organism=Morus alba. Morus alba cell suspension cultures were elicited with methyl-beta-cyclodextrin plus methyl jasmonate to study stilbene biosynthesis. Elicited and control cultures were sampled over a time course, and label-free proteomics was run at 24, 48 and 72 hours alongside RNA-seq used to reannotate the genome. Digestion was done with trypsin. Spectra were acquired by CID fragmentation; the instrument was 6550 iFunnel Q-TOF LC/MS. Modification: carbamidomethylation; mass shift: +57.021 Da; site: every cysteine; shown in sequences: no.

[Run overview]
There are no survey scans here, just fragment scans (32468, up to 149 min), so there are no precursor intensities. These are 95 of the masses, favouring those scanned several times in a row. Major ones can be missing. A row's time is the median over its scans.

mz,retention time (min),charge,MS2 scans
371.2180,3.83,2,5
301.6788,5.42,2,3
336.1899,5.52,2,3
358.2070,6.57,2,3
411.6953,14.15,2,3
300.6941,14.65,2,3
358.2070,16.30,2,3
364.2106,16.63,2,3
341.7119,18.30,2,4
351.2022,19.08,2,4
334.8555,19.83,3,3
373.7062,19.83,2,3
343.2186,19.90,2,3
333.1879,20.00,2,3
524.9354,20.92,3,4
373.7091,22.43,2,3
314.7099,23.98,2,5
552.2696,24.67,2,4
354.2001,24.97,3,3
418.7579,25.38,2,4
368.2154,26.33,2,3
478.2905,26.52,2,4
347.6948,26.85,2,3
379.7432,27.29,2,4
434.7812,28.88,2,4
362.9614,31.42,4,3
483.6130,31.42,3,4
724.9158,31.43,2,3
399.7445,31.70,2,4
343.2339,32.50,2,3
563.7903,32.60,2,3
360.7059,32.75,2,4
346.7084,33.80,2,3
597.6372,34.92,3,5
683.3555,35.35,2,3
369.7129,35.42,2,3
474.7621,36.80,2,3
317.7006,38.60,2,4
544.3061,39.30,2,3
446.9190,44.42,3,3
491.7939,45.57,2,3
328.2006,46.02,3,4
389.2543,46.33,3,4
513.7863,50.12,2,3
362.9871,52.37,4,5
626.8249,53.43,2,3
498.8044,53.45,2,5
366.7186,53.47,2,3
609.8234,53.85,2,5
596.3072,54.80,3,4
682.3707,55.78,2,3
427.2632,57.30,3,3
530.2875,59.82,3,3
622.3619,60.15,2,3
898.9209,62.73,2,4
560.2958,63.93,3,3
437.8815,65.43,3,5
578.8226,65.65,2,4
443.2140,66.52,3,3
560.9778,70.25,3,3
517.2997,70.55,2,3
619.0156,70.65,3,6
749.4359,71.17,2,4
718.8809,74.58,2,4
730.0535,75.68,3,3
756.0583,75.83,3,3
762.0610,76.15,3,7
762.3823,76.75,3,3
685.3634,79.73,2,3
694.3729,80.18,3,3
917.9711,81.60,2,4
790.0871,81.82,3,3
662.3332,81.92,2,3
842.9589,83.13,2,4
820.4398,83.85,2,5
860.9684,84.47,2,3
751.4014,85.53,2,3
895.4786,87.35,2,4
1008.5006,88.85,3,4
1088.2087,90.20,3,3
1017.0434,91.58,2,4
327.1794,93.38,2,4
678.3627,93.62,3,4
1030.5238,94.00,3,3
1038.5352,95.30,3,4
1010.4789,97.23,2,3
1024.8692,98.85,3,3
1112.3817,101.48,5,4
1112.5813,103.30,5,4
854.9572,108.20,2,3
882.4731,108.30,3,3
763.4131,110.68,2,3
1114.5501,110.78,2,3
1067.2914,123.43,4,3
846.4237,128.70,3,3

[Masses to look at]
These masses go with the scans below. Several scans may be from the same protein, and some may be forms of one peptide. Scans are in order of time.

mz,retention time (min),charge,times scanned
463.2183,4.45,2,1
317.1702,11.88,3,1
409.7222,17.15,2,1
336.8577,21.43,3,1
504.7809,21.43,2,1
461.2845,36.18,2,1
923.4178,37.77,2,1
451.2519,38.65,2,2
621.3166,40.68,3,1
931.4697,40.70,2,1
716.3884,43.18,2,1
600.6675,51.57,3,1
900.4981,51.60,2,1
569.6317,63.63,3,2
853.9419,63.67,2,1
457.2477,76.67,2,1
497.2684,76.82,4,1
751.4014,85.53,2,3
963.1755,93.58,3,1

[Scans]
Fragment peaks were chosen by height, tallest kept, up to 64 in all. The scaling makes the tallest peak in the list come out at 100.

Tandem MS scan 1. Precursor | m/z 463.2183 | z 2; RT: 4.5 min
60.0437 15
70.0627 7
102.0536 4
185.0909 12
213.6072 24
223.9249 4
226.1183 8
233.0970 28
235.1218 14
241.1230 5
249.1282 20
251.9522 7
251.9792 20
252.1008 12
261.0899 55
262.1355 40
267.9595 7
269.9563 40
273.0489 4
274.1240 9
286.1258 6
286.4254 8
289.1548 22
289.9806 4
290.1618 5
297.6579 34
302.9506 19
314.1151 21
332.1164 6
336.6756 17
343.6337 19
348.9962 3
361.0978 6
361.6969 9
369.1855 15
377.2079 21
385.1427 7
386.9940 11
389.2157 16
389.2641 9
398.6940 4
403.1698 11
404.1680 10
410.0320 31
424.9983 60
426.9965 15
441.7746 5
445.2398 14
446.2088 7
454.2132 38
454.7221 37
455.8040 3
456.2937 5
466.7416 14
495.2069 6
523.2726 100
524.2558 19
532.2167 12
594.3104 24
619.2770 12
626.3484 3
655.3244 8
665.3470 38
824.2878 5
Ranking: {"EMAAPHNR": 0.60}
From: Ubiquitin-conjugating enzyme E2 variant 1C (L484_018853, W9S0B5, Morus notabilis), if the peptide is right
Fragment matches:
60.0437 15 n/a
70.0627 7 n/a
102.0536 4 a_1
185.0909 12 n/a
213.6072 24 n/a
223.9249 4 n/a
226.1183 8 n/a
233.0970 28 a_2
235.1218 14 n/a
241.1230 5 n/a
249.1282 20 n/a
251.9522 7 n/a
251.9792 20 n/a
252.1008 12 n/a
261.0899 55 b_2
262.1355 40 n/a
267.9595 7 n/a
269.9563 40 n/a
273.0489 4 n/a
274.1240 9 int. MAA
286.1258 6 n/a
286.4254 8 n/a
289.1548 22 n/a
289.9806 4 n/a
290.1618 5 n/a
297.6579 34 y_5++
302.9506 19 n/a
314.1151 21 b_3-H2O
332.1164 6 n/a
336.6756 17 n/a
343.6337 19 n/a
348.9962 3 n/a
361.0978 6 n/a
361.6969 9 n/a
369.1855 15 n/a
377.2079 21 n/a
385.1427 7 n/a
386.9940 11 n/a
389.2157 16 n/a
389.2641 9 n/a
398.6940 4 y_7++
403.1698 11 n/a
404.1680 10 n/a
410.0320 31 n/a
424.9983 60 n/a
426.9965 15 n/a
441.7746 5 n/a
445.2398 14 n/a
446.2088 7 n/a
454.2132 38 precursor-H2O++
454.7221 37 n/a
455.8040 3 n/a
456.2937 5 n/a
466.7416 14 n/a
495.2069 6 n/a
523.2726 100 y_4
524.2558 19 n/a
532.2167 12 n/a
594.3104 24 y_5
619.2770 12 n/a
626.3484 3 n/a
655.3244 8 n/a
665.3470 38 y_6
824.2878 5 n/a

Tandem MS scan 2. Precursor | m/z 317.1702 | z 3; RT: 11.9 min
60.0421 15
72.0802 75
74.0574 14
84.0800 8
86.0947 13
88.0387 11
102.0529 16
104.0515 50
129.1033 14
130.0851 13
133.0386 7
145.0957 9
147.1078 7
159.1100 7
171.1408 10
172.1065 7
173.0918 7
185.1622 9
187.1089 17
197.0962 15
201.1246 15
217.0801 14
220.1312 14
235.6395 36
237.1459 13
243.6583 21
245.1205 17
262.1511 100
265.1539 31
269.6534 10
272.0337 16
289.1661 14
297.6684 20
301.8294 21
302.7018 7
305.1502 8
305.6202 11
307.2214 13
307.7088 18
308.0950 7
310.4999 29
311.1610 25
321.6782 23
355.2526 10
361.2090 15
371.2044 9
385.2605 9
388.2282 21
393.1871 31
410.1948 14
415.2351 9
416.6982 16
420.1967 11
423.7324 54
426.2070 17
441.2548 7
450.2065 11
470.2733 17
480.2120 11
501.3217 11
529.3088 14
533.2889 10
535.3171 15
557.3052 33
Ranking: {"VRVDSMSR": 0.40}
From: CCT-beta (L484_011662, W9S424, Morus notabilis), if the peptide is right
Fragment matches:
60.0421 15 n/a
72.0802 75 immonium V
74.0574 14 n/a
84.0800 8 n/a
86.0947 13 n/a
88.0387 11 immonium D
102.0529 16 n/a
104.0515 50 immonium M
129.1033 14 n/a
130.0851 13 n/a
133.0386 7 n/a
145.0957 9 n/a
147.1078 7 n/a
159.1100 7 n/a
171.1408 10 n/a
172.1065 7 n/a
173.0918 7 n/a
185.1622 9 n/a
187.1089 17 n/a
197.0962 15 y_3++
201.1246 15 n/a
217.0801 14 n/a
220.1312 14 n/a
235.6395 36 b_4++
237.1459 13 n/a
243.6583 21 n/a
245.1205 17 y_2-NH3
262.1511 100 y_2
265.1539 31 n/a
269.6534 10 n/a
272.0337 16 n/a
289.1661 14 n/a
297.6684 20 n/a
301.8294 21 n/a
302.7018 7 n/a
305.1502 8 n/a
305.6202 11 n/a
307.2214 13 n/a
307.7088 18 n/a
308.0950 7 n/a
310.4999 29 n/a
311.1610 25 precursor-H2O+++
321.6782 23 n/a
355.2526 10 n/a
361.2090 15 n/a
371.2044 9 int. RVD
385.2605 9 n/a
388.2282 21 n/a
393.1871 31 y_3
410.1948 14 n/a
415.2351 9 n/a
416.6982 16 n/a
420.1967 11 n/a
423.7324 54 n/a
426.2070 17 n/a
441.2548 7 n/a
450.2065 11 n/a
470.2733 17 b_4
480.2120 11 n/a
501.3217 11 n/a
529.3088 14 a_5
533.2889 10 n/a
535.3171 15 n/a
557.3052 33 b_5

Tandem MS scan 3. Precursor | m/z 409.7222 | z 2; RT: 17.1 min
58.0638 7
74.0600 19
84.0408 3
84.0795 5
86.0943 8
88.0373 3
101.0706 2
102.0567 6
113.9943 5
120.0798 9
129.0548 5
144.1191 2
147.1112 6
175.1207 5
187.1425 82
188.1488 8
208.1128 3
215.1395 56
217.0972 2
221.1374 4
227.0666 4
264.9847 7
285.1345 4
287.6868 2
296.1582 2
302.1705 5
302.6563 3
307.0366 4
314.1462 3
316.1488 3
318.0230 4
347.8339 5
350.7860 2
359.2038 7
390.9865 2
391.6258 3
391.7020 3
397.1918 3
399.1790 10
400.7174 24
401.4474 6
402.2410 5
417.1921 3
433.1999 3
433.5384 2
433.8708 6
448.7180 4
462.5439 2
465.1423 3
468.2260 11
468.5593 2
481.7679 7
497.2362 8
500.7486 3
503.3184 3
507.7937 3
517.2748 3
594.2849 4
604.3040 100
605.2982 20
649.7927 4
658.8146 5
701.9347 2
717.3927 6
Ranking: {"TLSDLNR": 0.95}
From: UBA and UBX domain-containing protein (L484_014152, W9RY20, Morus notabilis)
Fragment matches:
58.0638 7 n/a
74.0600 19 a_1
84.0408 3 n/a
84.0795 5 n/a
86.0943 8 immonium L/I
88.0373 3 n/a
101.0706 2 n/a
102.0567 6 n/a
113.9943 5 n/a
120.0798 9 n/a
129.0548 5 n/a
144.1191 2 n/a
147.1112 6 n/a
175.1207 5 y_1
187.1425 82 a_2
188.1488 8 n/a
208.1128 3 n/a
215.1395 56 b_2
217.0972 2 n/a
221.1374 4 n/a
227.0666 4 n/a
264.9847 7 n/a
285.1345 4 n/a
287.6868 2 n/a
296.1582 2 n/a
302.1705 5 b_3
302.6563 3 y_5++
307.0366 4 n/a
314.1462 3 n/a
316.1488 3 int. LSD
318.0230 4 n/a
347.8339 5 n/a
350.7860 2 n/a
359.2038 7 y_6++
390.9865 2 n/a
391.6258 3 n/a
391.7020 3 n/a
397.1918 3 n/a
399.1790 10 n/a
400.7174 24 precursor-H2O++
401.4474 6 n/a
402.2410 5 y_3
417.1921 3 b_4
433.1999 3 n/a
433.5384 2 n/a
433.8708 6 n/a
448.7180 4 n/a
462.5439 2 n/a
465.1423 3 n/a
468.2260 11 n/a
468.5593 2 n/a
481.7679 7 n/a
497.2362 8 n/a
500.7486 3 n/a
503.3184 3 n/a
507.7937 3 n/a
517.2748 3 y_4
594.2849 4 n/a
604.3040 100 y_5
605.2982 20 n/a
649.7927 4 n/a
658.8146 5 n/a
701.9347 2 n/a
717.3927 6 y_6

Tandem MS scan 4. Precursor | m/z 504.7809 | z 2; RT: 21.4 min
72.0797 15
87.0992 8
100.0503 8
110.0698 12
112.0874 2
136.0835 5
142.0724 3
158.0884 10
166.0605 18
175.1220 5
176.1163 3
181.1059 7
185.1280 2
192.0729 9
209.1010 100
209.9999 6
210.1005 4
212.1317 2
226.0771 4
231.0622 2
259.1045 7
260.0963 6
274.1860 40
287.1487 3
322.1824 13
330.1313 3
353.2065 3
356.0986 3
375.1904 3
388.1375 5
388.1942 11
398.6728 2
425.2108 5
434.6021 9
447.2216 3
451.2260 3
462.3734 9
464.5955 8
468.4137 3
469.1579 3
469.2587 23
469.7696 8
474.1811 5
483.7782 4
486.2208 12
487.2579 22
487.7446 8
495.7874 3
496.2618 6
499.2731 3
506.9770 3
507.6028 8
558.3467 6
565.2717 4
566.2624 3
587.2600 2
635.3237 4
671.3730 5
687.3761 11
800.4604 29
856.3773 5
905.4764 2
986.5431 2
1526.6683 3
Ranking: {"AHLENGVLR": 0.99}
From: SHSP domain-containing protein (L484_016474, W9QR81, Morus notabilis)
Fragment matches:
72.0797 15 immonium V
87.0992 8 n/a
100.0503 8 n/a
110.0698 12 immonium H
112.0874 2 immonium R-NH3
136.0835 5 n/a
142.0724 3 n/a
158.0884 10 n/a
166.0605 18 n/a
175.1220 5 y_1
176.1163 3 n/a
181.1059 7 a_2
185.1280 2 n/a
192.0729 9 n/a
209.1010 100 b_2
209.9999 6 n/a
210.1005 4 n/a
212.1317 2 n/a
226.0771 4 n/a
231.0622 2 n/a
259.1045 7 n/a
260.0963 6 n/a
274.1860 40 n/a
287.1487 3 n/a
322.1824 13 b_3
330.1313 3 n/a
353.2065 3 n/a
356.0986 3 n/a
375.1904 3 n/a
388.1375 5 n/a
388.1942 11 n/a
398.6728 2 n/a
425.2108 5 n/a
434.6021 9 n/a
447.2216 3 n/a
451.2260 3 b_4
462.3734 9 n/a
464.5955 8 n/a
468.4137 3 n/a
469.1579 3 n/a
469.2587 23 y_8++
469.7696 8 n/a
474.1811 5 n/a
483.7782 4 n/a
486.2208 12 n/a
487.2579 22 n/a
487.7446 8 n/a
495.7874 3 precursor-H2O++
496.2618 6 precursor-NH3++
499.2731 3 n/a
506.9770 3 n/a
507.6028 8 n/a
558.3467 6 y_5
565.2717 4 b_5
566.2624 3 n/a
587.2600 2 n/a
635.3237 4 n/a
671.3730 5 n/a
687.3761 11 y_6
800.4604 29 y_7
856.3773 5 n/a
905.4764 2 n/a
986.5431 2 n/a
1526.6683 3 n/a

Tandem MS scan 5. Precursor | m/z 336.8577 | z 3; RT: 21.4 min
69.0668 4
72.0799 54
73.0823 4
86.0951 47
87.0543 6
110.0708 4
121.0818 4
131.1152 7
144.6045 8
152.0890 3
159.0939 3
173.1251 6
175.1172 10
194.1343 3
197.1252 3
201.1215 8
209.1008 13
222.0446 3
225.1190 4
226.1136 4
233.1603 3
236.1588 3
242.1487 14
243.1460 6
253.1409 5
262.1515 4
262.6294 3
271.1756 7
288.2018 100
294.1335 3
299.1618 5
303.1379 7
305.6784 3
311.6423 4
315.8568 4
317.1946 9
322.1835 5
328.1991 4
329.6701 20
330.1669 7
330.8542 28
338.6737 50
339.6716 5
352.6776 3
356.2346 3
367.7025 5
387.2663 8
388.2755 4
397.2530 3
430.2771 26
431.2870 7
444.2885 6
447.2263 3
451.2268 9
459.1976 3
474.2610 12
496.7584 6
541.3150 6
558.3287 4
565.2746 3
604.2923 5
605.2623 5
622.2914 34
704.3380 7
The same neutral mass as scan 4, in a different charge state and at about the same time. The peaks in common include that scan's b_2, b_3, b_4, b_5 and y_1.
Ranking: {"AHLENGVLR": 0.99}
From: SHSP domain-containing protein (L484_016474, W9QR81, Morus notabilis)
Fragment matches:
69.0668 4 n/a
72.0799 54 immonium V
73.0823 4 immonium V isotope
86.0951 47 immonium L/I
87.0543 6 immonium N
110.0708 4 immonium H
121.0818 4 n/a
131.1152 7 n/a
144.6045 8 y_2++
152.0890 3 n/a
159.0939 3 n/a
173.1251 6 n/a
175.1172 10 y_1
194.1343 3 y_3++
197.1252 3 n/a
201.1215 8 n/a
209.1008 13 b_2
222.0446 3 n/a
225.1190 4 n/a
226.1136 4 b_4++
233.1603 3 n/a
236.1588 3 n/a
242.1487 14 n/a
243.1460 6 n/a
253.1409 5 n/a
262.1515 4 n/a
262.6294 3 n/a
271.1756 7 y_2-NH3
288.2018 100 y_2
294.1335 3 n/a
299.1618 5 n/a
303.1379 7 b_6-NH3++
305.6784 3 n/a
311.6423 4 b_6++
315.8568 4 n/a
317.1946 9 n/a
322.1835 5 b_3
328.1991 4 n/a
329.6701 20 n/a
330.1669 7 n/a
330.8542 28 precursor-H2O+++
338.6737 50 n/a
339.6716 5 n/a
352.6776 3 n/a
356.2346 3 n/a
367.7025 5 n/a
387.2663 8 y_3
388.2755 4 n/a
397.2530 3 n/a
430.2771 26 n/a
431.2870 7 n/a
444.2885 6 y_4
447.2263 3 n/a
451.2268 9 b_4
459.1976 3 n/a
474.2610 12 n/a
496.7584 6 n/a
541.3150 6 n/a
558.3287 4 y_5
565.2746 3 b_5
604.2923 5 n/a
605.2623 5 b_6-NH3
622.2914 34 b_6
704.3380 7 b_7-NH3

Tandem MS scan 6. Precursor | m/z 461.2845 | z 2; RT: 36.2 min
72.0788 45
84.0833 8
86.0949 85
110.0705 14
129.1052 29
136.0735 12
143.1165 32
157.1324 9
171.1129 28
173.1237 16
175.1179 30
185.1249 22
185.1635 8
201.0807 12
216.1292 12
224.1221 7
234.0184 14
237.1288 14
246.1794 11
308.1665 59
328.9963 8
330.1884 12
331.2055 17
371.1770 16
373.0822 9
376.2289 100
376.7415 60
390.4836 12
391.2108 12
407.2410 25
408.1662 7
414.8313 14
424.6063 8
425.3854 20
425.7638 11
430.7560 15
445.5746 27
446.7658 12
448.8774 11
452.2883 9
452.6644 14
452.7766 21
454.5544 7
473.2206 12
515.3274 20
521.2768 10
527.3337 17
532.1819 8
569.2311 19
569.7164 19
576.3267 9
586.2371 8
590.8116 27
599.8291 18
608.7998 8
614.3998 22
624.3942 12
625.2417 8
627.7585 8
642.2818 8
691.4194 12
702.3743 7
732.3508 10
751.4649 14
Ranking: {"AVHVNLIR": 0.99}
From: UBA and UBX domain-containing protein (L484_014152, W9RY20, Morus notabilis)
Fragment matches:
72.0788 45 immonium V
84.0833 8 n/a
86.0949 85 immonium L/I
110.0705 14 immonium H
129.1052 29 n/a
136.0735 12 n/a
143.1165 32 a_2
157.1324 9 n/a
171.1129 28 b_2
173.1237 16 n/a
175.1179 30 y_1
185.1249 22 n/a
185.1635 8 n/a
201.0807 12 n/a
216.1292 12 n/a
224.1221 7 n/a
234.0184 14 n/a
237.1288 14 n/a
246.1794 11 n/a
308.1665 59 b_3
328.9963 8 n/a
330.1884 12 n/a
331.2055 17 n/a
371.1770 16 n/a
373.0822 9 n/a
376.2289 100 y_6++
376.7415 60 n/a
390.4836 12 n/a
391.2108 12 n/a
407.2410 25 b_4
408.1662 7 n/a
414.8313 14 n/a
424.6063 8 n/a
425.3854 20 n/a
425.7638 11 y_7++
430.7560 15 n/a
445.5746 27 n/a
446.7658 12 n/a
448.8774 11 n/a
452.2883 9 precursor-H2O++
452.6644 14 n/a
452.7766 21 precursor-NH3++
454.5544 7 n/a
473.2206 12 n/a
515.3274 20 y_4
521.2768 10 b_5
527.3337 17 n/a
532.1819 8 n/a
569.2311 19 n/a
569.7164 19 n/a
576.3267 9 n/a
586.2371 8 n/a
590.8116 27 n/a
599.8291 18 n/a
608.7998 8 n/a
614.3998 22 y_5
624.3942 12 n/a
625.2417 8 n/a
627.7585 8 n/a
642.2818 8 n/a
691.4194 12 n/a
702.3743 7 n/a
732.3508 10 n/a
751.4649 14 y_6

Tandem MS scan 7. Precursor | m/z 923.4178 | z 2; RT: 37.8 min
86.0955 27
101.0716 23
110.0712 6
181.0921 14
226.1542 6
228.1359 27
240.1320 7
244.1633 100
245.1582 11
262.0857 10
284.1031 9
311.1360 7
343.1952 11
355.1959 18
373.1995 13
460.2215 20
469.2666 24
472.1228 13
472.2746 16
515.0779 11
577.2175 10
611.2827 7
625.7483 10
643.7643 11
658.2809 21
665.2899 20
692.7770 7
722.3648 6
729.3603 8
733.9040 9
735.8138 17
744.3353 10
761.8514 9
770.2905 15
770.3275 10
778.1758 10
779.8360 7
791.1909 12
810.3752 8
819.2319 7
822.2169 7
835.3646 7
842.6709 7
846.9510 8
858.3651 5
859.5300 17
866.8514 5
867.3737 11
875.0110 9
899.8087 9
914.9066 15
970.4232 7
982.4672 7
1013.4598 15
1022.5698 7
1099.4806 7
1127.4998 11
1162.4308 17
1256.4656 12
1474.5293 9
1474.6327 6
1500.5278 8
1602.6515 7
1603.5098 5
Ranking: {"INMTCVNHESGMVEPK": 0.99}
From: Ubiquitin-conjugating enzyme E2 variant 1C (L484_018853, W9S0B5, Morus notabilis)
Fragment matches:
86.0955 27 immonium L/I
101.0716 23 n/a
110.0712 6 immonium H
181.0921 14 n/a
226.1542 6 y_2-H2O
228.1359 27 b_2
240.1320 7 n/a
244.1633 100 y_2
245.1582 11 n/a
262.0857 10 n/a
284.1031 9 n/a
311.1360 7 n/a
343.1952 11 n/a
355.1959 18 y_3-H2O
373.1995 13 n/a
460.2215 20 b_4
469.2666 24 n/a
472.1228 13 n/a
472.2746 16 y_4
515.0779 11 n/a
577.2175 10 n/a
611.2827 7 n/a
625.7483 10 n/a
643.7643 11 n/a
658.2809 21 n/a
665.2899 20 n/a
692.7770 7 n/a
722.3648 6 n/a
729.3603 8 y_7-H2O
733.9040 9 n/a
735.8138 17 y_13-NH3++
744.3353 10 y_13++
761.8514 9 n/a
770.2905 15 n/a
770.3275 10 n/a
778.1758 10 n/a
779.8360 7 n/a
791.1909 12 n/a
810.3752 8 n/a
819.2319 7 n/a
822.2169 7 n/a
835.3646 7 n/a
842.6709 7 n/a
846.9510 8 n/a
858.3651 5 y_15-NH3++
859.5300 17 n/a
866.8514 5 n/a
867.3737 11 n/a
875.0110 9 n/a
899.8087 9 n/a
914.9066 15 precursor-NH3++
970.4232 7 b_8
982.4672 7 n/a
1013.4598 15 y_9
1022.5698 7 n/a
1099.4806 7 b_9
1127.4998 11 y_10
1162.4308 17 n/a
1256.4656 12 n/a
1474.5293 9 n/a
1474.6327 6 n/a
1500.5278 8 n/a
1602.6515 7 b_14
1603.5098 5 n/a

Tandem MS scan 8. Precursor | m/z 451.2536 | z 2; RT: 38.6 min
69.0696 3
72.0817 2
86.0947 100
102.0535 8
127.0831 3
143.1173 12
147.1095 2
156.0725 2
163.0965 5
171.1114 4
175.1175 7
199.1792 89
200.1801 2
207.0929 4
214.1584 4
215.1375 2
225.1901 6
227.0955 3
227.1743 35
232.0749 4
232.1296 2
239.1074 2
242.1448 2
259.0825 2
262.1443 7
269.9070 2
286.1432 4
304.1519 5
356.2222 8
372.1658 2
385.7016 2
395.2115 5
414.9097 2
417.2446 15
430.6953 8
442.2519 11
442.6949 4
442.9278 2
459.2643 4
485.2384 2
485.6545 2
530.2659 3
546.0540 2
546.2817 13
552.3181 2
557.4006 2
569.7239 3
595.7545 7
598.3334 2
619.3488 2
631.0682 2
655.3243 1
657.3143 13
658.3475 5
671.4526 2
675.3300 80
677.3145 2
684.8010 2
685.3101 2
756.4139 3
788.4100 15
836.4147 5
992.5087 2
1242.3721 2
Ranking: {"LLEELER": 0.98}
From: Ubiquitin-conjugating enzyme E2 variant 1C (L484_018853, W9S0B5, Morus notabilis)
Fragment matches:
69.0696 3 n/a
72.0817 2 n/a
86.0947 100 immonium L/I
102.0535 8 immonium E
127.0831 3 n/a
143.1173 12 n/a
147.1095 2 n/a
156.0725 2 n/a
163.0965 5 n/a
171.1114 4 n/a
175.1175 7 y_1
199.1792 89 a_2
200.1801 2 a_2 isotope
207.0929 4 n/a
214.1584 4 n/a
215.1375 2 n/a
225.1901 6 n/a
227.0955 3 n/a
227.1743 35 b_2
232.0749 4 n/a
232.1296 2 n/a
239.1074 2 n/a
242.1448 2 n/a
259.0825 2 n/a
262.1443 7 n/a
269.9070 2 n/a
286.1432 4 n/a
304.1519 5 n/a
356.2222 8 b_3
372.1658 2 n/a
385.7016 2 y_6-H2O++
395.2115 5 n/a
414.9097 2 n/a
417.2446 15 y_3
430.6953 8 n/a
442.2519 11 precursor-H2O++
442.6949 4 n/a
442.9278 2 n/a
459.2643 4 n/a
485.2384 2 n/a
485.6545 2 n/a
530.2659 3 n/a
546.0540 2 n/a
546.2817 13 y_4
552.3181 2 n/a
557.4006 2 n/a
569.7239 3 n/a
595.7545 7 n/a
598.3334 2 b_5
619.3488 2 n/a
631.0682 2 n/a
655.3243 1 n/a
657.3143 13 y_5-H2O
658.3475 5 n/a
671.4526 2 n/a
675.3300 80 y_5
677.3145 2 n/a
684.8010 2 n/a
685.3101 2 n/a
756.4139 3 n/a
788.4100 15 y_6
836.4147 5 n/a
992.5087 2 n/a
1242.3721 2 n/a

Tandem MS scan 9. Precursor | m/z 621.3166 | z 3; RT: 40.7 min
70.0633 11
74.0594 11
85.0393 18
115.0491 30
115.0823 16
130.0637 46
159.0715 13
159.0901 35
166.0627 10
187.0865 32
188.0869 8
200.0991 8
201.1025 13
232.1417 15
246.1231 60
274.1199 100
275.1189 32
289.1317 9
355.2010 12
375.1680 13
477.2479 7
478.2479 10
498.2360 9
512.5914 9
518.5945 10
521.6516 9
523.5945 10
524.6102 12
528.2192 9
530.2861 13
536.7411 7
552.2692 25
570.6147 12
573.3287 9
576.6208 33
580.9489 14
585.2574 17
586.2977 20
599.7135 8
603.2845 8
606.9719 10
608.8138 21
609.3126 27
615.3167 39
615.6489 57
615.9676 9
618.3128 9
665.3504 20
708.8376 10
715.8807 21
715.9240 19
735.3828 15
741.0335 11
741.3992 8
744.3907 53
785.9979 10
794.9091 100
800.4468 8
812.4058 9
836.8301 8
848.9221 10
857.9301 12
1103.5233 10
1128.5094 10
Ranking: {"SWTGTIIGPHNTVHEGR": 0.99}
From: Ubiquitin-conjugating enzyme E2 variant 1C (L484_018853, W9S0B5, Morus notabilis)
Fragment matches:
70.0633 11 immonium P
74.0594 11 immonium T
85.0393 18 n/a
115.0491 30 n/a
115.0823 16 n/a
130.0637 46 n/a
159.0715 13 n/a
159.0901 35 immonium W
166.0627 10 n/a
187.0865 32 n/a
188.0869 8 n/a
200.0991 8 n/a
201.1025 13 n/a
232.1417 15 y_2
246.1231 60 a_2
274.1199 100 b_2
275.1189 32 n/a
289.1317 9 n/a
355.2010 12 n/a
375.1680 13 b_3
477.2479 7 n/a
478.2479 10 n/a
498.2360 9 y_4
512.5914 9 n/a
518.5945 10 n/a
521.6516 9 n/a
523.5945 10 n/a
524.6102 12 n/a
528.2192 9 n/a
530.2861 13 n/a
536.7411 7 n/a
552.2692 25 y_10++
570.6147 12 n/a
573.3287 9 n/a
576.6208 33 n/a
580.9489 14 n/a
585.2574 17 n/a
586.2977 20 n/a
599.7135 8 n/a
603.2845 8 n/a
606.9719 10 n/a
608.8138 21 y_11++
609.3126 27 y_11++ isotope
615.3167 39 precursor-H2O+++
615.6489 57 precursor-NH3+++
615.9676 9 n/a
618.3128 9 n/a
665.3504 20 y_12++
708.8376 10 n/a
715.8807 21 y_13++
715.9240 19 n/a
735.3828 15 y_14-H2O++
741.0335 11 n/a
741.3992 8 b_7-H2O
744.3907 53 y_14++
785.9979 10 n/a
794.9091 100 y_15++
800.4468 8 n/a
812.4058 9 y_7
836.8301 8 n/a
848.9221 10 n/a
857.9301 12 n/a
1103.5233 10 y_10
1128.5094 10 n/a

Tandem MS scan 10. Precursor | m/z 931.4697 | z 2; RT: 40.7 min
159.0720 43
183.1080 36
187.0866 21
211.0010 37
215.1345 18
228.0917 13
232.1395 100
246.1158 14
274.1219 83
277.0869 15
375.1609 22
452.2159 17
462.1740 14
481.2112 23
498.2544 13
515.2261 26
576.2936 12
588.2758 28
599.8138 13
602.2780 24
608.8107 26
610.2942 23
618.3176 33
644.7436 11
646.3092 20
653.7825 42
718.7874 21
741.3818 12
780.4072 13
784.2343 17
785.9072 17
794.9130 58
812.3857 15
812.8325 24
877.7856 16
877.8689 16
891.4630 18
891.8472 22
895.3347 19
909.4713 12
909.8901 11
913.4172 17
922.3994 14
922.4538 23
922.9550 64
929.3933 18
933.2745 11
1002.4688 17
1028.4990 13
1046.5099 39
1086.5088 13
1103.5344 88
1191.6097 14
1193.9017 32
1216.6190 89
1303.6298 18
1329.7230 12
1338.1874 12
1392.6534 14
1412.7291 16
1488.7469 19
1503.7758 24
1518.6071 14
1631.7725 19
The same neutral mass as scan 9, in a different charge state and at about the same time. Shared peaks include that scan's b_2, b_3, y_2, y_10, y_11++ and y_15++.
Ranking: {"SWTGTIIGPHNTVHEGR": 0.99}
From: Ubiquitin-conjugating enzyme E2 variant 1C (L484_018853, W9S0B5, Morus notabilis)
Fragment matches:
159.0720 43 n/a
183.1080 36 n/a
187.0866 21 n/a
211.0010 37 n/a
215.1345 18 n/a
228.0917 13 n/a
232.1395 100 y_2
246.1158 14 n/a
274.1219 83 b_2
277.0869 15 n/a
375.1609 22 b_3
452.2159 17 n/a
462.1740 14 n/a
481.2112 23 y_4-NH3
498.2544 13 n/a
515.2261 26 b_5-H2O
576.2936 12 n/a
588.2758 28 n/a
599.8138 13 y_11-H2O++
602.2780 24 n/a
608.8107 26 y_11++
610.2942 23 n/a
618.3176 33 n/a
644.7436 11 n/a
646.3092 20 b_6
653.7825 42 n/a
718.7874 21 n/a
741.3818 12 b_7-H2O
780.4072 13 n/a
784.2343 17 n/a
785.9072 17 y_15-H2O++
794.9130 58 y_15++
812.3857 15 y_7
812.8325 24 n/a
877.7856 16 n/a
877.8689 16 n/a
891.4630 18 n/a
891.8472 22 n/a
895.3347 19 n/a
909.4713 12 n/a
909.8901 11 n/a
913.4172 17 n/a
922.3994 14 n/a
922.4538 23 precursor-H2O++
922.9550 64 precursor-NH3++
929.3933 18 n/a
933.2745 11 n/a
1002.4688 17 n/a
1028.4990 13 y_9-H2O
1046.5099 39 y_9
1086.5088 13 y_10-NH3
1103.5344 88 y_10
1191.6097 14 n/a
1193.9017 32 n/a
1216.6190 89 y_11
1303.6298 18 n/a
1329.7230 12 y_12
1338.1874 12 n/a
1392.6534 14 n/a
1412.7291 16 y_13-H2O
1488.7469 19 n/a
1503.7758 24 n/a
1518.6071 14 n/a
1631.7725 19 n/a

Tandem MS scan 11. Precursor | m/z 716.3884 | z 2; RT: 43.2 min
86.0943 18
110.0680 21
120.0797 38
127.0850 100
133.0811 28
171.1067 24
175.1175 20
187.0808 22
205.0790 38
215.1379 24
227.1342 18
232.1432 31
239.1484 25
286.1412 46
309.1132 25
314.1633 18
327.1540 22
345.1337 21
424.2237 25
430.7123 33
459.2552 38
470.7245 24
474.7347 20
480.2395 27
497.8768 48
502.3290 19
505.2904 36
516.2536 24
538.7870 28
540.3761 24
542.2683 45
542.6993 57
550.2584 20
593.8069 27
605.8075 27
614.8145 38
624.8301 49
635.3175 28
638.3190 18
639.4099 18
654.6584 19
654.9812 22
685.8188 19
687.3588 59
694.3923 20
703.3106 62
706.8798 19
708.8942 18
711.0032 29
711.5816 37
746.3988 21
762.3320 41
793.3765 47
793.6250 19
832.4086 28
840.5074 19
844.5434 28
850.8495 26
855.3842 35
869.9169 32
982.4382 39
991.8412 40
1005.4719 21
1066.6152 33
Ranking: {"AILELVHSAEHGR": 0.90}
From: 2-oxoadipate dioxygenase/decarboxylase (L484_021088, W9R1L8, Morus notabilis)
Fragment matches:
86.0943 18 immonium L/I
110.0680 21 n/a
120.0797 38 n/a
127.0850 100 n/a
133.0811 28 n/a
171.1067 24 n/a
175.1175 20 y_1
187.0808 22 n/a
205.0790 38 n/a
215.1379 24 n/a
227.1342 18 n/a
232.1432 31 y_2
239.1484 25 n/a
286.1412 46 n/a
309.1132 25 n/a
314.1633 18 n/a
327.1540 22 n/a
345.1337 21 n/a
424.2237 25 n/a
430.7123 33 n/a
459.2552 38 n/a
470.7245 24 n/a
474.7347 20 n/a
480.2395 27 y_4-H2O
497.8768 48 n/a
502.3290 19 n/a
505.2904 36 n/a
516.2536 24 n/a
538.7870 28 n/a
540.3761 24 n/a
542.2683 45 n/a
542.6993 57 n/a
550.2584 20 n/a
593.8069 27 n/a
605.8075 27 n/a
614.8145 38 n/a
624.8301 49 n/a
635.3175 28 n/a
638.3190 18 n/a
639.4099 18 b_6
654.6584 19 n/a
654.9812 22 n/a
685.8188 19 n/a
687.3588 59 n/a
694.3923 20 n/a
703.3106 62 n/a
706.8798 19 n/a
708.8942 18 n/a
711.0032 29 n/a
711.5816 37 n/a
746.3988 21 n/a
762.3320 41 n/a
793.3765 47 y_7
793.6250 19 n/a
832.4086 28 n/a
840.5074 19 n/a
844.5434 28 n/a
850.8495 26 n/a
855.3842 35 n/a
869.9169 32 n/a
982.4382 39 n/a
991.8412 40 n/a
1005.4719 21 n/a
1066.6152 33 n/a

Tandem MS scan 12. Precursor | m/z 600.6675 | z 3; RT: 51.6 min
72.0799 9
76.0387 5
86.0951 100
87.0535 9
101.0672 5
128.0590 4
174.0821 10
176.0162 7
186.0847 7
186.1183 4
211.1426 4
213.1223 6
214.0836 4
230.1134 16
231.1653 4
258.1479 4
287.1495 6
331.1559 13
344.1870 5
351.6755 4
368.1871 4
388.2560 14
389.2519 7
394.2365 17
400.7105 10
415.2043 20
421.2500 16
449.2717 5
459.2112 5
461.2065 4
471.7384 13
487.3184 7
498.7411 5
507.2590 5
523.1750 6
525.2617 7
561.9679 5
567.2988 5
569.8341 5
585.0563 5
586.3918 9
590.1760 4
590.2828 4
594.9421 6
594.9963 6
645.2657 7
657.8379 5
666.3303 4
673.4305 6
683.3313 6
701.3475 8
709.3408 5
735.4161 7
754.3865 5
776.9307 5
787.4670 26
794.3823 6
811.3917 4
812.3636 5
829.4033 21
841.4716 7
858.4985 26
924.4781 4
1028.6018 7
Ranking: {"TQTIEQAGLANSVVIQK": 0.99}
From: UBA and UBX domain-containing protein (L484_014152, W9RY20, Morus notabilis)
Fragment matches:
72.0799 9 immonium V
76.0387 5 n/a
86.0951 100 immonium L/I
87.0535 9 n/a
101.0672 5 n/a
128.0590 4 n/a
174.0821 10 n/a
176.0162 7 n/a
186.0847 7 n/a
186.1183 4 y_3-NH3++
211.1426 4 n/a
213.1223 6 n/a
214.0836 4 n/a
230.1134 16 b_2
231.1653 4 n/a
258.1479 4 y_2-NH3
287.1495 6 n/a
331.1559 13 b_3
344.1870 5 n/a
351.6755 4 n/a
368.1871 4 n/a
388.2560 14 y_3
389.2519 7 n/a
394.2365 17 y_7++
400.7105 10 n/a
415.2043 20 n/a
421.2500 16 y_8-NH3++
449.2717 5 n/a
459.2112 5 n/a
461.2065 4 n/a
471.7384 13 n/a
487.3184 7 y_4
498.7411 5 n/a
507.2590 5 n/a
523.1750 6 n/a
525.2617 7 n/a
561.9679 5 n/a
567.2988 5 n/a
569.8341 5 n/a
585.0563 5 n/a
586.3918 9 y_5
590.1760 4 n/a
590.2828 4 n/a
594.9421 6 n/a
594.9963 6 precursor-NH3+++
645.2657 7 n/a
657.8379 5 n/a
666.3303 4 n/a
673.4305 6 y_6
683.3313 6 b_6-H2O
701.3475 8 b_6
709.3408 5 n/a
735.4161 7 y_14++
754.3865 5 b_7-H2O
776.9307 5 y_15-H2O++
787.4670 26 y_7
794.3823 6 n/a
811.3917 4 b_8-H2O
812.3636 5 b_8-NH3
829.4033 21 b_8
841.4716 7 y_8-NH3
858.4985 26 y_8
924.4781 4 b_9-H2O
1028.6018 7 y_10

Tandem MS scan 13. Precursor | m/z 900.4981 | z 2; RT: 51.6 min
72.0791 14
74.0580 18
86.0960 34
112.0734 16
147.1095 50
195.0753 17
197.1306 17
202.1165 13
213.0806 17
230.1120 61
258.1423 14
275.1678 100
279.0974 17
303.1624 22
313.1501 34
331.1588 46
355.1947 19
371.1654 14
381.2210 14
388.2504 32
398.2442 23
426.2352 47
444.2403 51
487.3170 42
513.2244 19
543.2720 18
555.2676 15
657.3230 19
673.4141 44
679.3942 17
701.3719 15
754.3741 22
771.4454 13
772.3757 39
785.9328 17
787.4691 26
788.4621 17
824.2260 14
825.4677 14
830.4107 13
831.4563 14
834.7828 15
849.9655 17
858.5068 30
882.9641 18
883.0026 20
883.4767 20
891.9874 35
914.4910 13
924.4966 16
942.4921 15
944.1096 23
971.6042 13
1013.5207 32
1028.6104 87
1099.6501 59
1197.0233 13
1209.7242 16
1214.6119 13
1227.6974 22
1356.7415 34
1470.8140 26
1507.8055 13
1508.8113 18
Same neutral mass as scan 12, in a different charge state and at about the same time. The peaks in common include that scan's b_2, b_3, y_3, y_4, y_7, y_8 and y_10.
Ranking: {"TQTIEQAGLANSVVIQK": 0.99}
From: UBA and UBX domain-containing protein (L484_014152, W9RY20, Morus notabilis)
Fragment matches:
72.0791 14 immonium V
74.0580 18 n/a
86.0960 34 immonium L/I
112.0734 16 n/a
147.1095 50 y_1
195.0753 17 n/a
197.1306 17 n/a
202.1165 13 a_2
213.0806 17 n/a
230.1120 61 b_2
258.1423 14 y_2-NH3
275.1678 100 y_2
279.0974 17 n/a
303.1624 22 a_3
313.1501 34 b_3-H2O
331.1588 46 b_3
355.1947 19 n/a
371.1654 14 n/a
381.2210 14 n/a
388.2504 32 y_3
398.2442 23 n/a
426.2352 47 b_4-H2O
444.2403 51 b_4
487.3170 42 y_4
513.2244 19 n/a
543.2720 18 n/a
555.2676 15 b_5-H2O
657.3230 19 n/a
673.4141 44 y_6
679.3942 17 n/a
701.3719 15 n/a
754.3741 22 b_7-H2O
771.4454 13 n/a
772.3757 39 b_7
785.9328 17 y_15++
787.4691 26 y_7
788.4621 17 n/a
824.2260 14 n/a
825.4677 14 n/a
830.4107 13 n/a
831.4563 14 n/a
834.7828 15 n/a
849.9655 17 y_16++
858.5068 30 y_8
882.9641 18 n/a
883.0026 20 n/a
883.4767 20 n/a
891.9874 35 precursor-NH3++
914.4910 13 a_9
924.4966 16 b_9-H2O
942.4921 15 b_9
944.1096 23 n/a
971.6042 13 y_9
1013.5207 32 b_10
1028.6104 87 y_10
1099.6501 59 y_11
1197.0233 13 n/a
1209.7242 16 n/a
1214.6119 13 b_12
1227.6974 22 y_12
1356.7415 34 y_13
1470.8140 26 n/a
1507.8055 13 b_15-H2O
1508.8113 18 b_15-NH3

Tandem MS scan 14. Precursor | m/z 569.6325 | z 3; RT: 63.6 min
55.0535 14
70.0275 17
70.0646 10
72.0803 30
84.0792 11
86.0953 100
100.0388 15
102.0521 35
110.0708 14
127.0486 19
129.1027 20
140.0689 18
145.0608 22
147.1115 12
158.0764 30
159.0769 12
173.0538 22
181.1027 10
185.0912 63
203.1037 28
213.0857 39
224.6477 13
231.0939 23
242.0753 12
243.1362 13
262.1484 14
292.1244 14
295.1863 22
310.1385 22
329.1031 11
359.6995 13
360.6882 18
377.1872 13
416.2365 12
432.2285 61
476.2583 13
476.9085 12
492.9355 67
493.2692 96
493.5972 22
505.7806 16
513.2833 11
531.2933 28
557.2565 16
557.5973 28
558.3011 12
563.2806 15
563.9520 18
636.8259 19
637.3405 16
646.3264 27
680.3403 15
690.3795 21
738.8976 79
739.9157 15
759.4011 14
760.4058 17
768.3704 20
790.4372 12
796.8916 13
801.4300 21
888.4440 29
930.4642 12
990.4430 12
Ranking: {"ETPAAHVIELDVPGMK": 0.99}
From: SHSP domain-containing protein (L484_016474, W9QR81, Morus notabilis)
Fragment matches:
55.0535 14 n/a
70.0275 17 n/a
70.0646 10 immonium P
72.0803 30 immonium V
84.0792 11 immonium K-NH3
86.0953 100 immonium L/I
100.0388 15 n/a
102.0521 35 n/a
110.0708 14 immonium H
127.0486 19 n/a
129.1027 20 y_1-H2O
140.0689 18 n/a
145.0608 22 n/a
147.1115 12 y_1
158.0764 30 n/a
159.0769 12 n/a
173.0538 22 n/a
181.1027 10 n/a
185.0912 63 n/a
203.1037 28 a_2
213.0857 39 b_2-H2O
224.6477 13 n/a
231.0939 23 b_2
242.0753 12 n/a
243.1362 13 n/a
262.1484 14 n/a
292.1244 14 n/a
295.1863 22 n/a
310.1385 22 b_3-H2O
329.1031 11 n/a
359.6995 13 n/a
360.6882 18 n/a
377.1872 13 n/a
416.2365 12 n/a
432.2285 61 y_4
476.2583 13 int. PAAHV
476.9085 12 n/a
492.9355 67 y_14+++
493.2692 96 y_14+++ isotope
493.5972 22 n/a
505.7806 16 n/a
513.2833 11 n/a
531.2933 28 y_5
557.2565 16 n/a
557.5973 28 n/a
558.3011 12 n/a
563.2806 15 n/a
563.9520 18 precursor-NH3+++
636.8259 19 n/a
637.3405 16 n/a
646.3264 27 y_6
680.3403 15 n/a
690.3795 21 y_13++
738.8976 79 y_14++
739.9157 15 n/a
759.4011 14 y_7
760.4058 17 n/a
768.3704 20 n/a
790.4372 12 n/a
796.8916 13 n/a
801.4300 21 b_8-H2O
888.4440 29 y_8
930.4642 12 b_9-H2O
990.4430 12 n/a

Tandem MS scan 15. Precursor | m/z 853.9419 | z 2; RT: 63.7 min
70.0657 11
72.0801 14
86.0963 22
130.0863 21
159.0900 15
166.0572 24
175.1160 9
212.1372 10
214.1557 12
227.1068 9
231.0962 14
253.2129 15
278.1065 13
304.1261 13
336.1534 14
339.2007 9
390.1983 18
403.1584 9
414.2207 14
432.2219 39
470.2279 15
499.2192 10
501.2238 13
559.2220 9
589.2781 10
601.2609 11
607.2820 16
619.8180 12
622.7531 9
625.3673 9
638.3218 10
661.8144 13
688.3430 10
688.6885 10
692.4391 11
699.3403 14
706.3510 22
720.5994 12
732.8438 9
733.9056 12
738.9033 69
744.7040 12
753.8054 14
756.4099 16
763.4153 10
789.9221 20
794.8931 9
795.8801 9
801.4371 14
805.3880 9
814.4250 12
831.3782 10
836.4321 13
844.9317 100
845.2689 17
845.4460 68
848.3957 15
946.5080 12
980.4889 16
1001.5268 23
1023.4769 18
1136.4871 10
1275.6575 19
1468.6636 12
The same neutral mass as scan 14, at another charge and at about the same time. The peaks in common include that scan's b_2, y_4 and y_14++.
Ranking: {"ETPAAHVIELDVPGMK": 0.90}
From: SHSP domain-containing protein (L484_016474, W9QR81, Morus notabilis)
Fragment matches:
70.0657 11 immonium P
72.0801 14 immonium V
86.0963 22 immonium L/I
130.0863 21 y_1-NH3
159.0900 15 n/a
166.0572 24 n/a
175.1160 9 n/a
212.1372 10 n/a
214.1557 12 n/a
227.1068 9 n/a
231.0962 14 b_2
253.2129 15 n/a
278.1065 13 n/a
304.1261 13 n/a
336.1534 14 n/a
339.2007 9 n/a
390.1983 18 n/a
403.1584 9 n/a
414.2207 14 n/a
432.2219 39 y_4
470.2279 15 b_5
499.2192 10 n/a
501.2238 13 n/a
559.2220 9 n/a
589.2781 10 b_6-H2O
601.2609 11 n/a
607.2820 16 b_6
619.8180 12 n/a
622.7531 9 n/a
625.3673 9 n/a
638.3218 10 b_12++
661.8144 13 n/a
688.3430 10 b_7-H2O
688.6885 10 n/a
692.4391 11 n/a
699.3403 14 n/a
706.3510 22 b_7
720.5994 12 n/a
732.8438 9 n/a
733.9056 12 n/a
738.9033 69 y_14++
744.7040 12 n/a
753.8054 14 n/a
756.4099 16 n/a
763.4153 10 n/a
789.9221 20 n/a
794.8931 9 n/a
795.8801 9 n/a
801.4371 14 b_8-H2O
805.3880 9 n/a
814.4250 12 n/a
831.3782 10 n/a
836.4321 13 n/a
844.9317 100 precursor-H2O++
845.2689 17 n/a
845.4460 68 precursor-NH3++
848.3957 15 n/a
946.5080 12 n/a
980.4889 16 n/a
1001.5268 23 y_9
1023.4769 18 n/a
1136.4871 10 n/a
1275.6575 19 b_12
1468.6636 12 n/a

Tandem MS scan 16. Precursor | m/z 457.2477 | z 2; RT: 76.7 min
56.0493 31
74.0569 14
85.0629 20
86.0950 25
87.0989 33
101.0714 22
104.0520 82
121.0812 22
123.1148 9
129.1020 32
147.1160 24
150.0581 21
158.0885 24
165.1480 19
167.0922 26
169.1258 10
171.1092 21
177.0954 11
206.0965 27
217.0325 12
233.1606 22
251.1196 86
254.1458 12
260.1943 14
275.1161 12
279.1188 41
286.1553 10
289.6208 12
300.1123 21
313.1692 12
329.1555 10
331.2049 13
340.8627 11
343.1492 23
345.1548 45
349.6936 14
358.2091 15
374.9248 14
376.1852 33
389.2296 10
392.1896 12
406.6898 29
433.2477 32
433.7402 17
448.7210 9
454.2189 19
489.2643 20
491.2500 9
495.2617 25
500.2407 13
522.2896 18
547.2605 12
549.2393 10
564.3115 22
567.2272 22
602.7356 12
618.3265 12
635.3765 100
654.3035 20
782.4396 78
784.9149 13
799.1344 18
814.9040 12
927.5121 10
Ranking: {"MFIDFLK": 0.90}
From: Apoptosis inhibitor 5 (L484_008864, W9RRA5, Morus notabilis)
Fragment matches:
56.0493 31 n/a
74.0569 14 n/a
85.0629 20 n/a
86.0950 25 immonium L/I
87.0989 33 n/a
101.0714 22 n/a
104.0520 82 immonium M
121.0812 22 n/a
123.1148 9 n/a
129.1020 32 y_1-H2O
147.1160 24 n/a
150.0581 21 n/a
158.0885 24 n/a
165.1480 19 n/a
167.0922 26 n/a
169.1258 10 n/a
171.1092 21 n/a
177.0954 11 n/a
206.0965 27 n/a
217.0325 12 n/a
233.1606 22 n/a
251.1196 86 a_2
254.1458 12 n/a
260.1943 14 y_2
275.1161 12 n/a
279.1188 41 b_2
286.1553 10 n/a
289.6208 12 n/a
300.1123 21 n/a
313.1692 12 n/a
329.1555 10 n/a
331.2049 13 n/a
340.8627 11 n/a
343.1492 23 n/a
345.1548 45 n/a
349.6936 14 n/a
358.2091 15 n/a
374.9248 14 n/a
376.1852 33 int. FID
389.2296 10 n/a
392.1896 12 n/a
406.6898 29 n/a
433.2477 32 n/a
433.7402 17 n/a
448.7210 9 n/a
454.2189 19 n/a
489.2643 20 n/a
491.2500 9 n/a
495.2617 25 n/a
500.2407 13 n/a
522.2896 18 y_4
547.2605 12 n/a
549.2393 10 n/a
564.3115 22 n/a
567.2272 22 n/a
602.7356 12 n/a
618.3265 12 n/a
635.3765 100 y_5
654.3035 20 b_5
782.4396 78 y_6
784.9149 13 n/a
799.1344 18 n/a
814.9040 12 n/a
927.5121 10 n/a

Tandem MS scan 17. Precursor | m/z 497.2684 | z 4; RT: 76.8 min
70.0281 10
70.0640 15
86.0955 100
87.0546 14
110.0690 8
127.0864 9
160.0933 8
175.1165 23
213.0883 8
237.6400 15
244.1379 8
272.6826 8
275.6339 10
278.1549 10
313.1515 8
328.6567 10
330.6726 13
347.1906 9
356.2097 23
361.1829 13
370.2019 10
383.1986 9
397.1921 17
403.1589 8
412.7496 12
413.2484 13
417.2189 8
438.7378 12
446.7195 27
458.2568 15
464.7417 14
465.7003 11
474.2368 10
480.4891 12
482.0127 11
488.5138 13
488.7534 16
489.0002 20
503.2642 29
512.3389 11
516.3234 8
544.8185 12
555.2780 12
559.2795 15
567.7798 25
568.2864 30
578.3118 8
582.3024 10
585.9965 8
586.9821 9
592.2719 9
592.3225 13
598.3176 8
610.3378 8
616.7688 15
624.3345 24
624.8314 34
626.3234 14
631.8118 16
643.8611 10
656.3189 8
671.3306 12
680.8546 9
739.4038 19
Ranking: {"NPTAK(+43.01)AILELVHSAEHGR": 0.45, "(+43.01)-NPTAKAILELVHSAEHGR": 0.35}
Same sequence; the site is what is uncertain.
From: 2-oxoadipate dioxygenase/decarboxylase (L484_021088, W9R1L8, Morus notabilis), if the peptide is right
Fragment matches, assuming the first:
70.0281 10 n/a
70.0640 15 immonium P
86.0955 100 immonium L/I
87.0546 14 a_1
110.0690 8 immonium H
127.0864 9 n/a
160.0933 8 n/a
175.1165 23 y_1
213.0883 8 n/a
237.6400 15 n/a
244.1379 8 n/a
272.6826 8 n/a
275.6339 10 n/a
278.1549 10 n/a
313.1515 8 b_3
328.6567 10 y_6++
330.6726 13 n/a
347.1906 9 n/a
356.2097 23 n/a
361.1829 13 n/a
370.2019 10 b_7++
383.1986 9 n/a
397.1921 17 y_7++
403.1589 8 n/a
412.7496 12 n/a
413.2484 13 n/a
417.2189 8 n/a
438.7378 12 n/a
446.7195 27 y_8++
458.2568 15 n/a
464.7417 14 n/a
465.7003 11 n/a
474.2368 10 n/a
480.4891 12 n/a
482.0127 11 n/a
488.5138 13 n/a
488.7534 16 n/a
489.0002 20 n/a
503.2642 29 y_9++
512.3389 11 n/a
516.3234 8 n/a
544.8185 12 n/a
555.2780 12 b_5
559.2795 15 y_10-NH3++
567.7798 25 y_10++
568.2864 30 y_10++ isotope
578.3118 8 n/a
582.3024 10 n/a
585.9965 8 n/a
586.9821 9 n/a
592.2719 9 n/a
592.3225 13 y_16+++
598.3176 8 n/a
610.3378 8 n/a
616.7688 15 n/a
624.3345 24 y_11++
624.8314 34 y_11++ isotope
626.3234 14 b_6
631.8118 16 n/a
643.8611 10 n/a
656.3189 8 y_6
671.3306 12 n/a
680.8546 9 y_12++
739.4038 19 b_7

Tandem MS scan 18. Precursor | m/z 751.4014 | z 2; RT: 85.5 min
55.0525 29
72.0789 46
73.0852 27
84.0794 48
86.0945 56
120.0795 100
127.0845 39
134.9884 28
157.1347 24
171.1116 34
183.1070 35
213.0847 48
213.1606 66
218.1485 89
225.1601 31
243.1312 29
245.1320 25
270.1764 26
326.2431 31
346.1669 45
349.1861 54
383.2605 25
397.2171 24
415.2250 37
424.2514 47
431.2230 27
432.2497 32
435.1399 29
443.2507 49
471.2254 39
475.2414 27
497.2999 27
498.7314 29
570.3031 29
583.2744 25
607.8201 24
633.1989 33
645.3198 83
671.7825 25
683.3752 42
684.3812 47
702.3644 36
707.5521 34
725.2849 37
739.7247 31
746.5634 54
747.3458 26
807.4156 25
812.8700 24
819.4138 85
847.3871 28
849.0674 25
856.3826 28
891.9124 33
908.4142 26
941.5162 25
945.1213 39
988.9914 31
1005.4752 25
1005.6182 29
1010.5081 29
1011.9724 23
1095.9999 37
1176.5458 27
Ranking: {"VLLGGGWPEMIMAK": 0.99}
From: CCT-beta (L484_011662, W9S424, Morus notabilis)
Fragment matches:
55.0525 29 n/a
72.0789 46 immonium V
73.0852 27 n/a
84.0794 48 immonium K-NH3
86.0945 56 immonium L/I
120.0795 100 n/a
127.0845 39 n/a
134.9884 28 n/a
157.1347 24 n/a
171.1116 34 n/a
183.1070 35 n/a
213.0847 48 n/a
213.1606 66 b_2
218.1485 89 y_2
225.1601 31 n/a
243.1312 29 n/a
245.1320 25 n/a
270.1764 26 n/a
326.2431 31 b_3
346.1669 45 n/a
349.1861 54 y_3
383.2605 25 b_4
397.2171 24 n/a
415.2250 37 n/a
424.2514 47 n/a
431.2230 27 n/a
432.2497 32 n/a
435.1399 29 n/a
443.2507 49 n/a
471.2254 39 int. PEMI
475.2414 27 n/a
497.2999 27 b_6
498.7314 29 n/a
570.3031 29 n/a
583.2744 25 n/a
607.8201 24 n/a
633.1989 33 n/a
645.3198 83 y_12++
671.7825 25 n/a
683.3752 42 b_7
684.3812 47 n/a
702.3644 36 n/a
707.5521 34 n/a
725.2849 37 n/a
739.7247 31 n/a
746.5634 54 n/a
747.3458 26 n/a
807.4156 25 n/a
812.8700 24 n/a
819.4138 85 y_7
847.3871 28 n/a
849.0674 25 n/a
856.3826 28 n/a
891.9124 33 n/a
908.4142 26 n/a
941.5162 25 n/a
945.1213 39 n/a
988.9914 31 n/a
1005.4752 25 y_8
1005.6182 29 n/a
1010.5081 29 n/a
1011.9724 23 n/a
1095.9999 37 n/a
1176.5458 27 y_11

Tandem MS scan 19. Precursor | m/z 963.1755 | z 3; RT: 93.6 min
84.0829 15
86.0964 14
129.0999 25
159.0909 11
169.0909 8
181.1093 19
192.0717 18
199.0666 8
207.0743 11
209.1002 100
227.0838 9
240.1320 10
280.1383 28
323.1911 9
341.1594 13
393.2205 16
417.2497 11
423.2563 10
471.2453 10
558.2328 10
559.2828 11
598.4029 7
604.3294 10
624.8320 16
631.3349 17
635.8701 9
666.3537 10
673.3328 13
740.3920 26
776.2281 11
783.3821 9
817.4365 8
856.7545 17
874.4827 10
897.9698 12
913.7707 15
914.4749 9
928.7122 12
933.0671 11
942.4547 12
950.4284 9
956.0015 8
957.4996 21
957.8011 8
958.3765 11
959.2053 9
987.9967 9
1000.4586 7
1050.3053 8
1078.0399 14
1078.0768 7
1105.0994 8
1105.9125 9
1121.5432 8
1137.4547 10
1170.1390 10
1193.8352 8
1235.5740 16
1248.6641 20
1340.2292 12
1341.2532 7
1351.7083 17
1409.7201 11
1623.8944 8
Ranking: {"HAALASALGSLTWEKPLYSEFQQLAR": 0.90}
From: 2-oxoadipate dioxygenase/decarboxylase (L484_021088, W9R1L8, Morus notabilis)
Fragment matches:
84.0829 15 n/a
86.0964 14 immonium L/I
129.0999 25 n/a
159.0909 11 immonium W
169.0909 8 n/a
181.1093 19 a_2
192.0717 18 n/a
199.0666 8 n/a
207.0743 11 n/a
209.1002 100 b_2
227.0838 9 n/a
240.1320 10 n/a
280.1383 28 b_3
323.1911 9 n/a
341.1594 13 n/a
393.2205 16 b_4
417.2497 11 n/a
423.2563 10 n/a
471.2453 10 n/a
558.2328 10 n/a
559.2828 11 n/a
598.4029 7 n/a
604.3294 10 b_7-H2O
624.8320 16 n/a
631.3349 17 b_13-H2O++
635.8701 9 n/a
666.3537 10 n/a
673.3328 13 n/a
740.3920 26 y_12++
776.2281 11 n/a
783.3821 9 n/a
817.4365 8 b_16++
856.7545 17 n/a
874.4827 10 n/a
897.9698 12 y_14++
913.7707 15 n/a
914.4749 9 n/a
928.7122 12 n/a
933.0671 11 n/a
942.4547 12 n/a
950.4284 9 n/a
956.0015 8 n/a
957.4996 21 precursor-NH3+++
957.8011 8 n/a
958.3765 11 n/a
959.2053 9 n/a
987.9967 9 n/a
1000.4586 7 n/a
1050.3053 8 n/a
1078.0399 14 n/a
1078.0768 7 n/a
1105.0994 8 n/a
1105.9125 9 n/a
1121.5432 8 n/a
1137.4547 10 n/a
1170.1390 10 n/a
1193.8352 8 n/a
1235.5740 16 n/a
1248.6641 20 n/a
1340.2292 12 y_24++
1341.2532 7 n/a
1351.7083 17 y_11
1409.7201 11 n/a
1623.8944 8 n/a

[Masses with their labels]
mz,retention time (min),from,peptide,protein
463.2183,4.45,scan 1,EMAAPHNR (uncertain),"Ubiquitin-conjugating enzyme E2 variant 1C (W9S0B5), if the peptide is right"
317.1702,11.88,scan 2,VRVDSMSR (only a guess),"CCT-beta (W9S424), if the peptide is right"
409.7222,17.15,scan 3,TLSDLNR,UBA and UBX domain-containing protein (W9RY20)
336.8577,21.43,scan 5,AHLENGVLR,SHSP domain-containing protein (W9QR81)
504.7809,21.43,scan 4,AHLENGVLR,SHSP domain-containing protein (W9QR81)
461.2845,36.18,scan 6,AVHVNLIR,UBA and UBX domain-containing protein (W9RY20)
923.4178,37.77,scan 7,INMTCVNHESGMVEPK,Ubiquitin-conjugating enzyme E2 variant 1C (W9S0B5)
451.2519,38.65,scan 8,LLEELER,Ubiquitin-conjugating enzyme E2 variant 1C (W9S0B5)
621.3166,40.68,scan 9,SWTGTIIGPHNTVHEGR,Ubiquitin-conjugating enzyme E2 variant 1C (W9S0B5)
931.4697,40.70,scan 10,SWTGTIIGPHNTVHEGR,Ubiquitin-conjugating enzyme E2 variant 1C (W9S0B5)
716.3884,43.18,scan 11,AILELVHSAEHGR,2-oxoadipate dioxygenase/decarboxylase (W9R1L8)
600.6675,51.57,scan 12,TQTIEQAGLANSVVIQK,UBA and UBX domain-containing protein (W9RY20)
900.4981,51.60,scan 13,TQTIEQAGLANSVVIQK,UBA and UBX domain-containing protein (W9RY20)
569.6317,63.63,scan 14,ETPAAHVIELDVPGMK,SHSP domain-containing protein (W9QR81)
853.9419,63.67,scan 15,ETPAAHVIELDVPGMK,SHSP domain-containing protein (W9QR81)
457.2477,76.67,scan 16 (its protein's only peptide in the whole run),MFIDFLK,Apoptosis inhibitor 5 (W9RRA5) (rests on one peptide)
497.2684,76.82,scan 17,NPTAK(+43.01)AILELVHSAEHGR (only a guess),"2-oxoadipate dioxygenase/decarboxylase (W9R1L8), if the peptide is right"
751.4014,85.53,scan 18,VLLGGGWPEMIMAK,CCT-beta (W9S424)
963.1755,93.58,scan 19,HAALASALGSLTWEKPLYSEFQQLAR,2-oxoadipate dioxygenase/decarboxylase (W9R1L8)

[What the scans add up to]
- Scans 3, 6, 12 and 13: 3 peptides of UBA and UBX domain-containing protein (L484_014152, W9RY20, Morus notabilis). These scans cover residues 21-27, 162-169 and 280-296 of its 297 residues.
- Scans 4, 5, 14 and 15: 2 peptides of SHSP domain-containing protein (L484_016474, W9QR81, Morus notabilis). These scans cover residues 76-91 and 150-158 of its 194 residues.
- Scans 7, 8, 9 and 10: 3 peptides of Ubiquitin-conjugating enzyme E2 variant 1C (L484_018853, W9S0B5, Morus notabilis). These scans cover residues 45-51, 75-91 and 116-131 of its 216 residues. Scan 1 may belong here too.
- Scans 11 and 19: 2 peptides of 2-oxoadipate dioxygenase/decarboxylase (L484_021088, W9R1L8, Morus notabilis). These scans cover residues 54-66 and 166-191 of its 329 residues. Scan 17 may belong here too.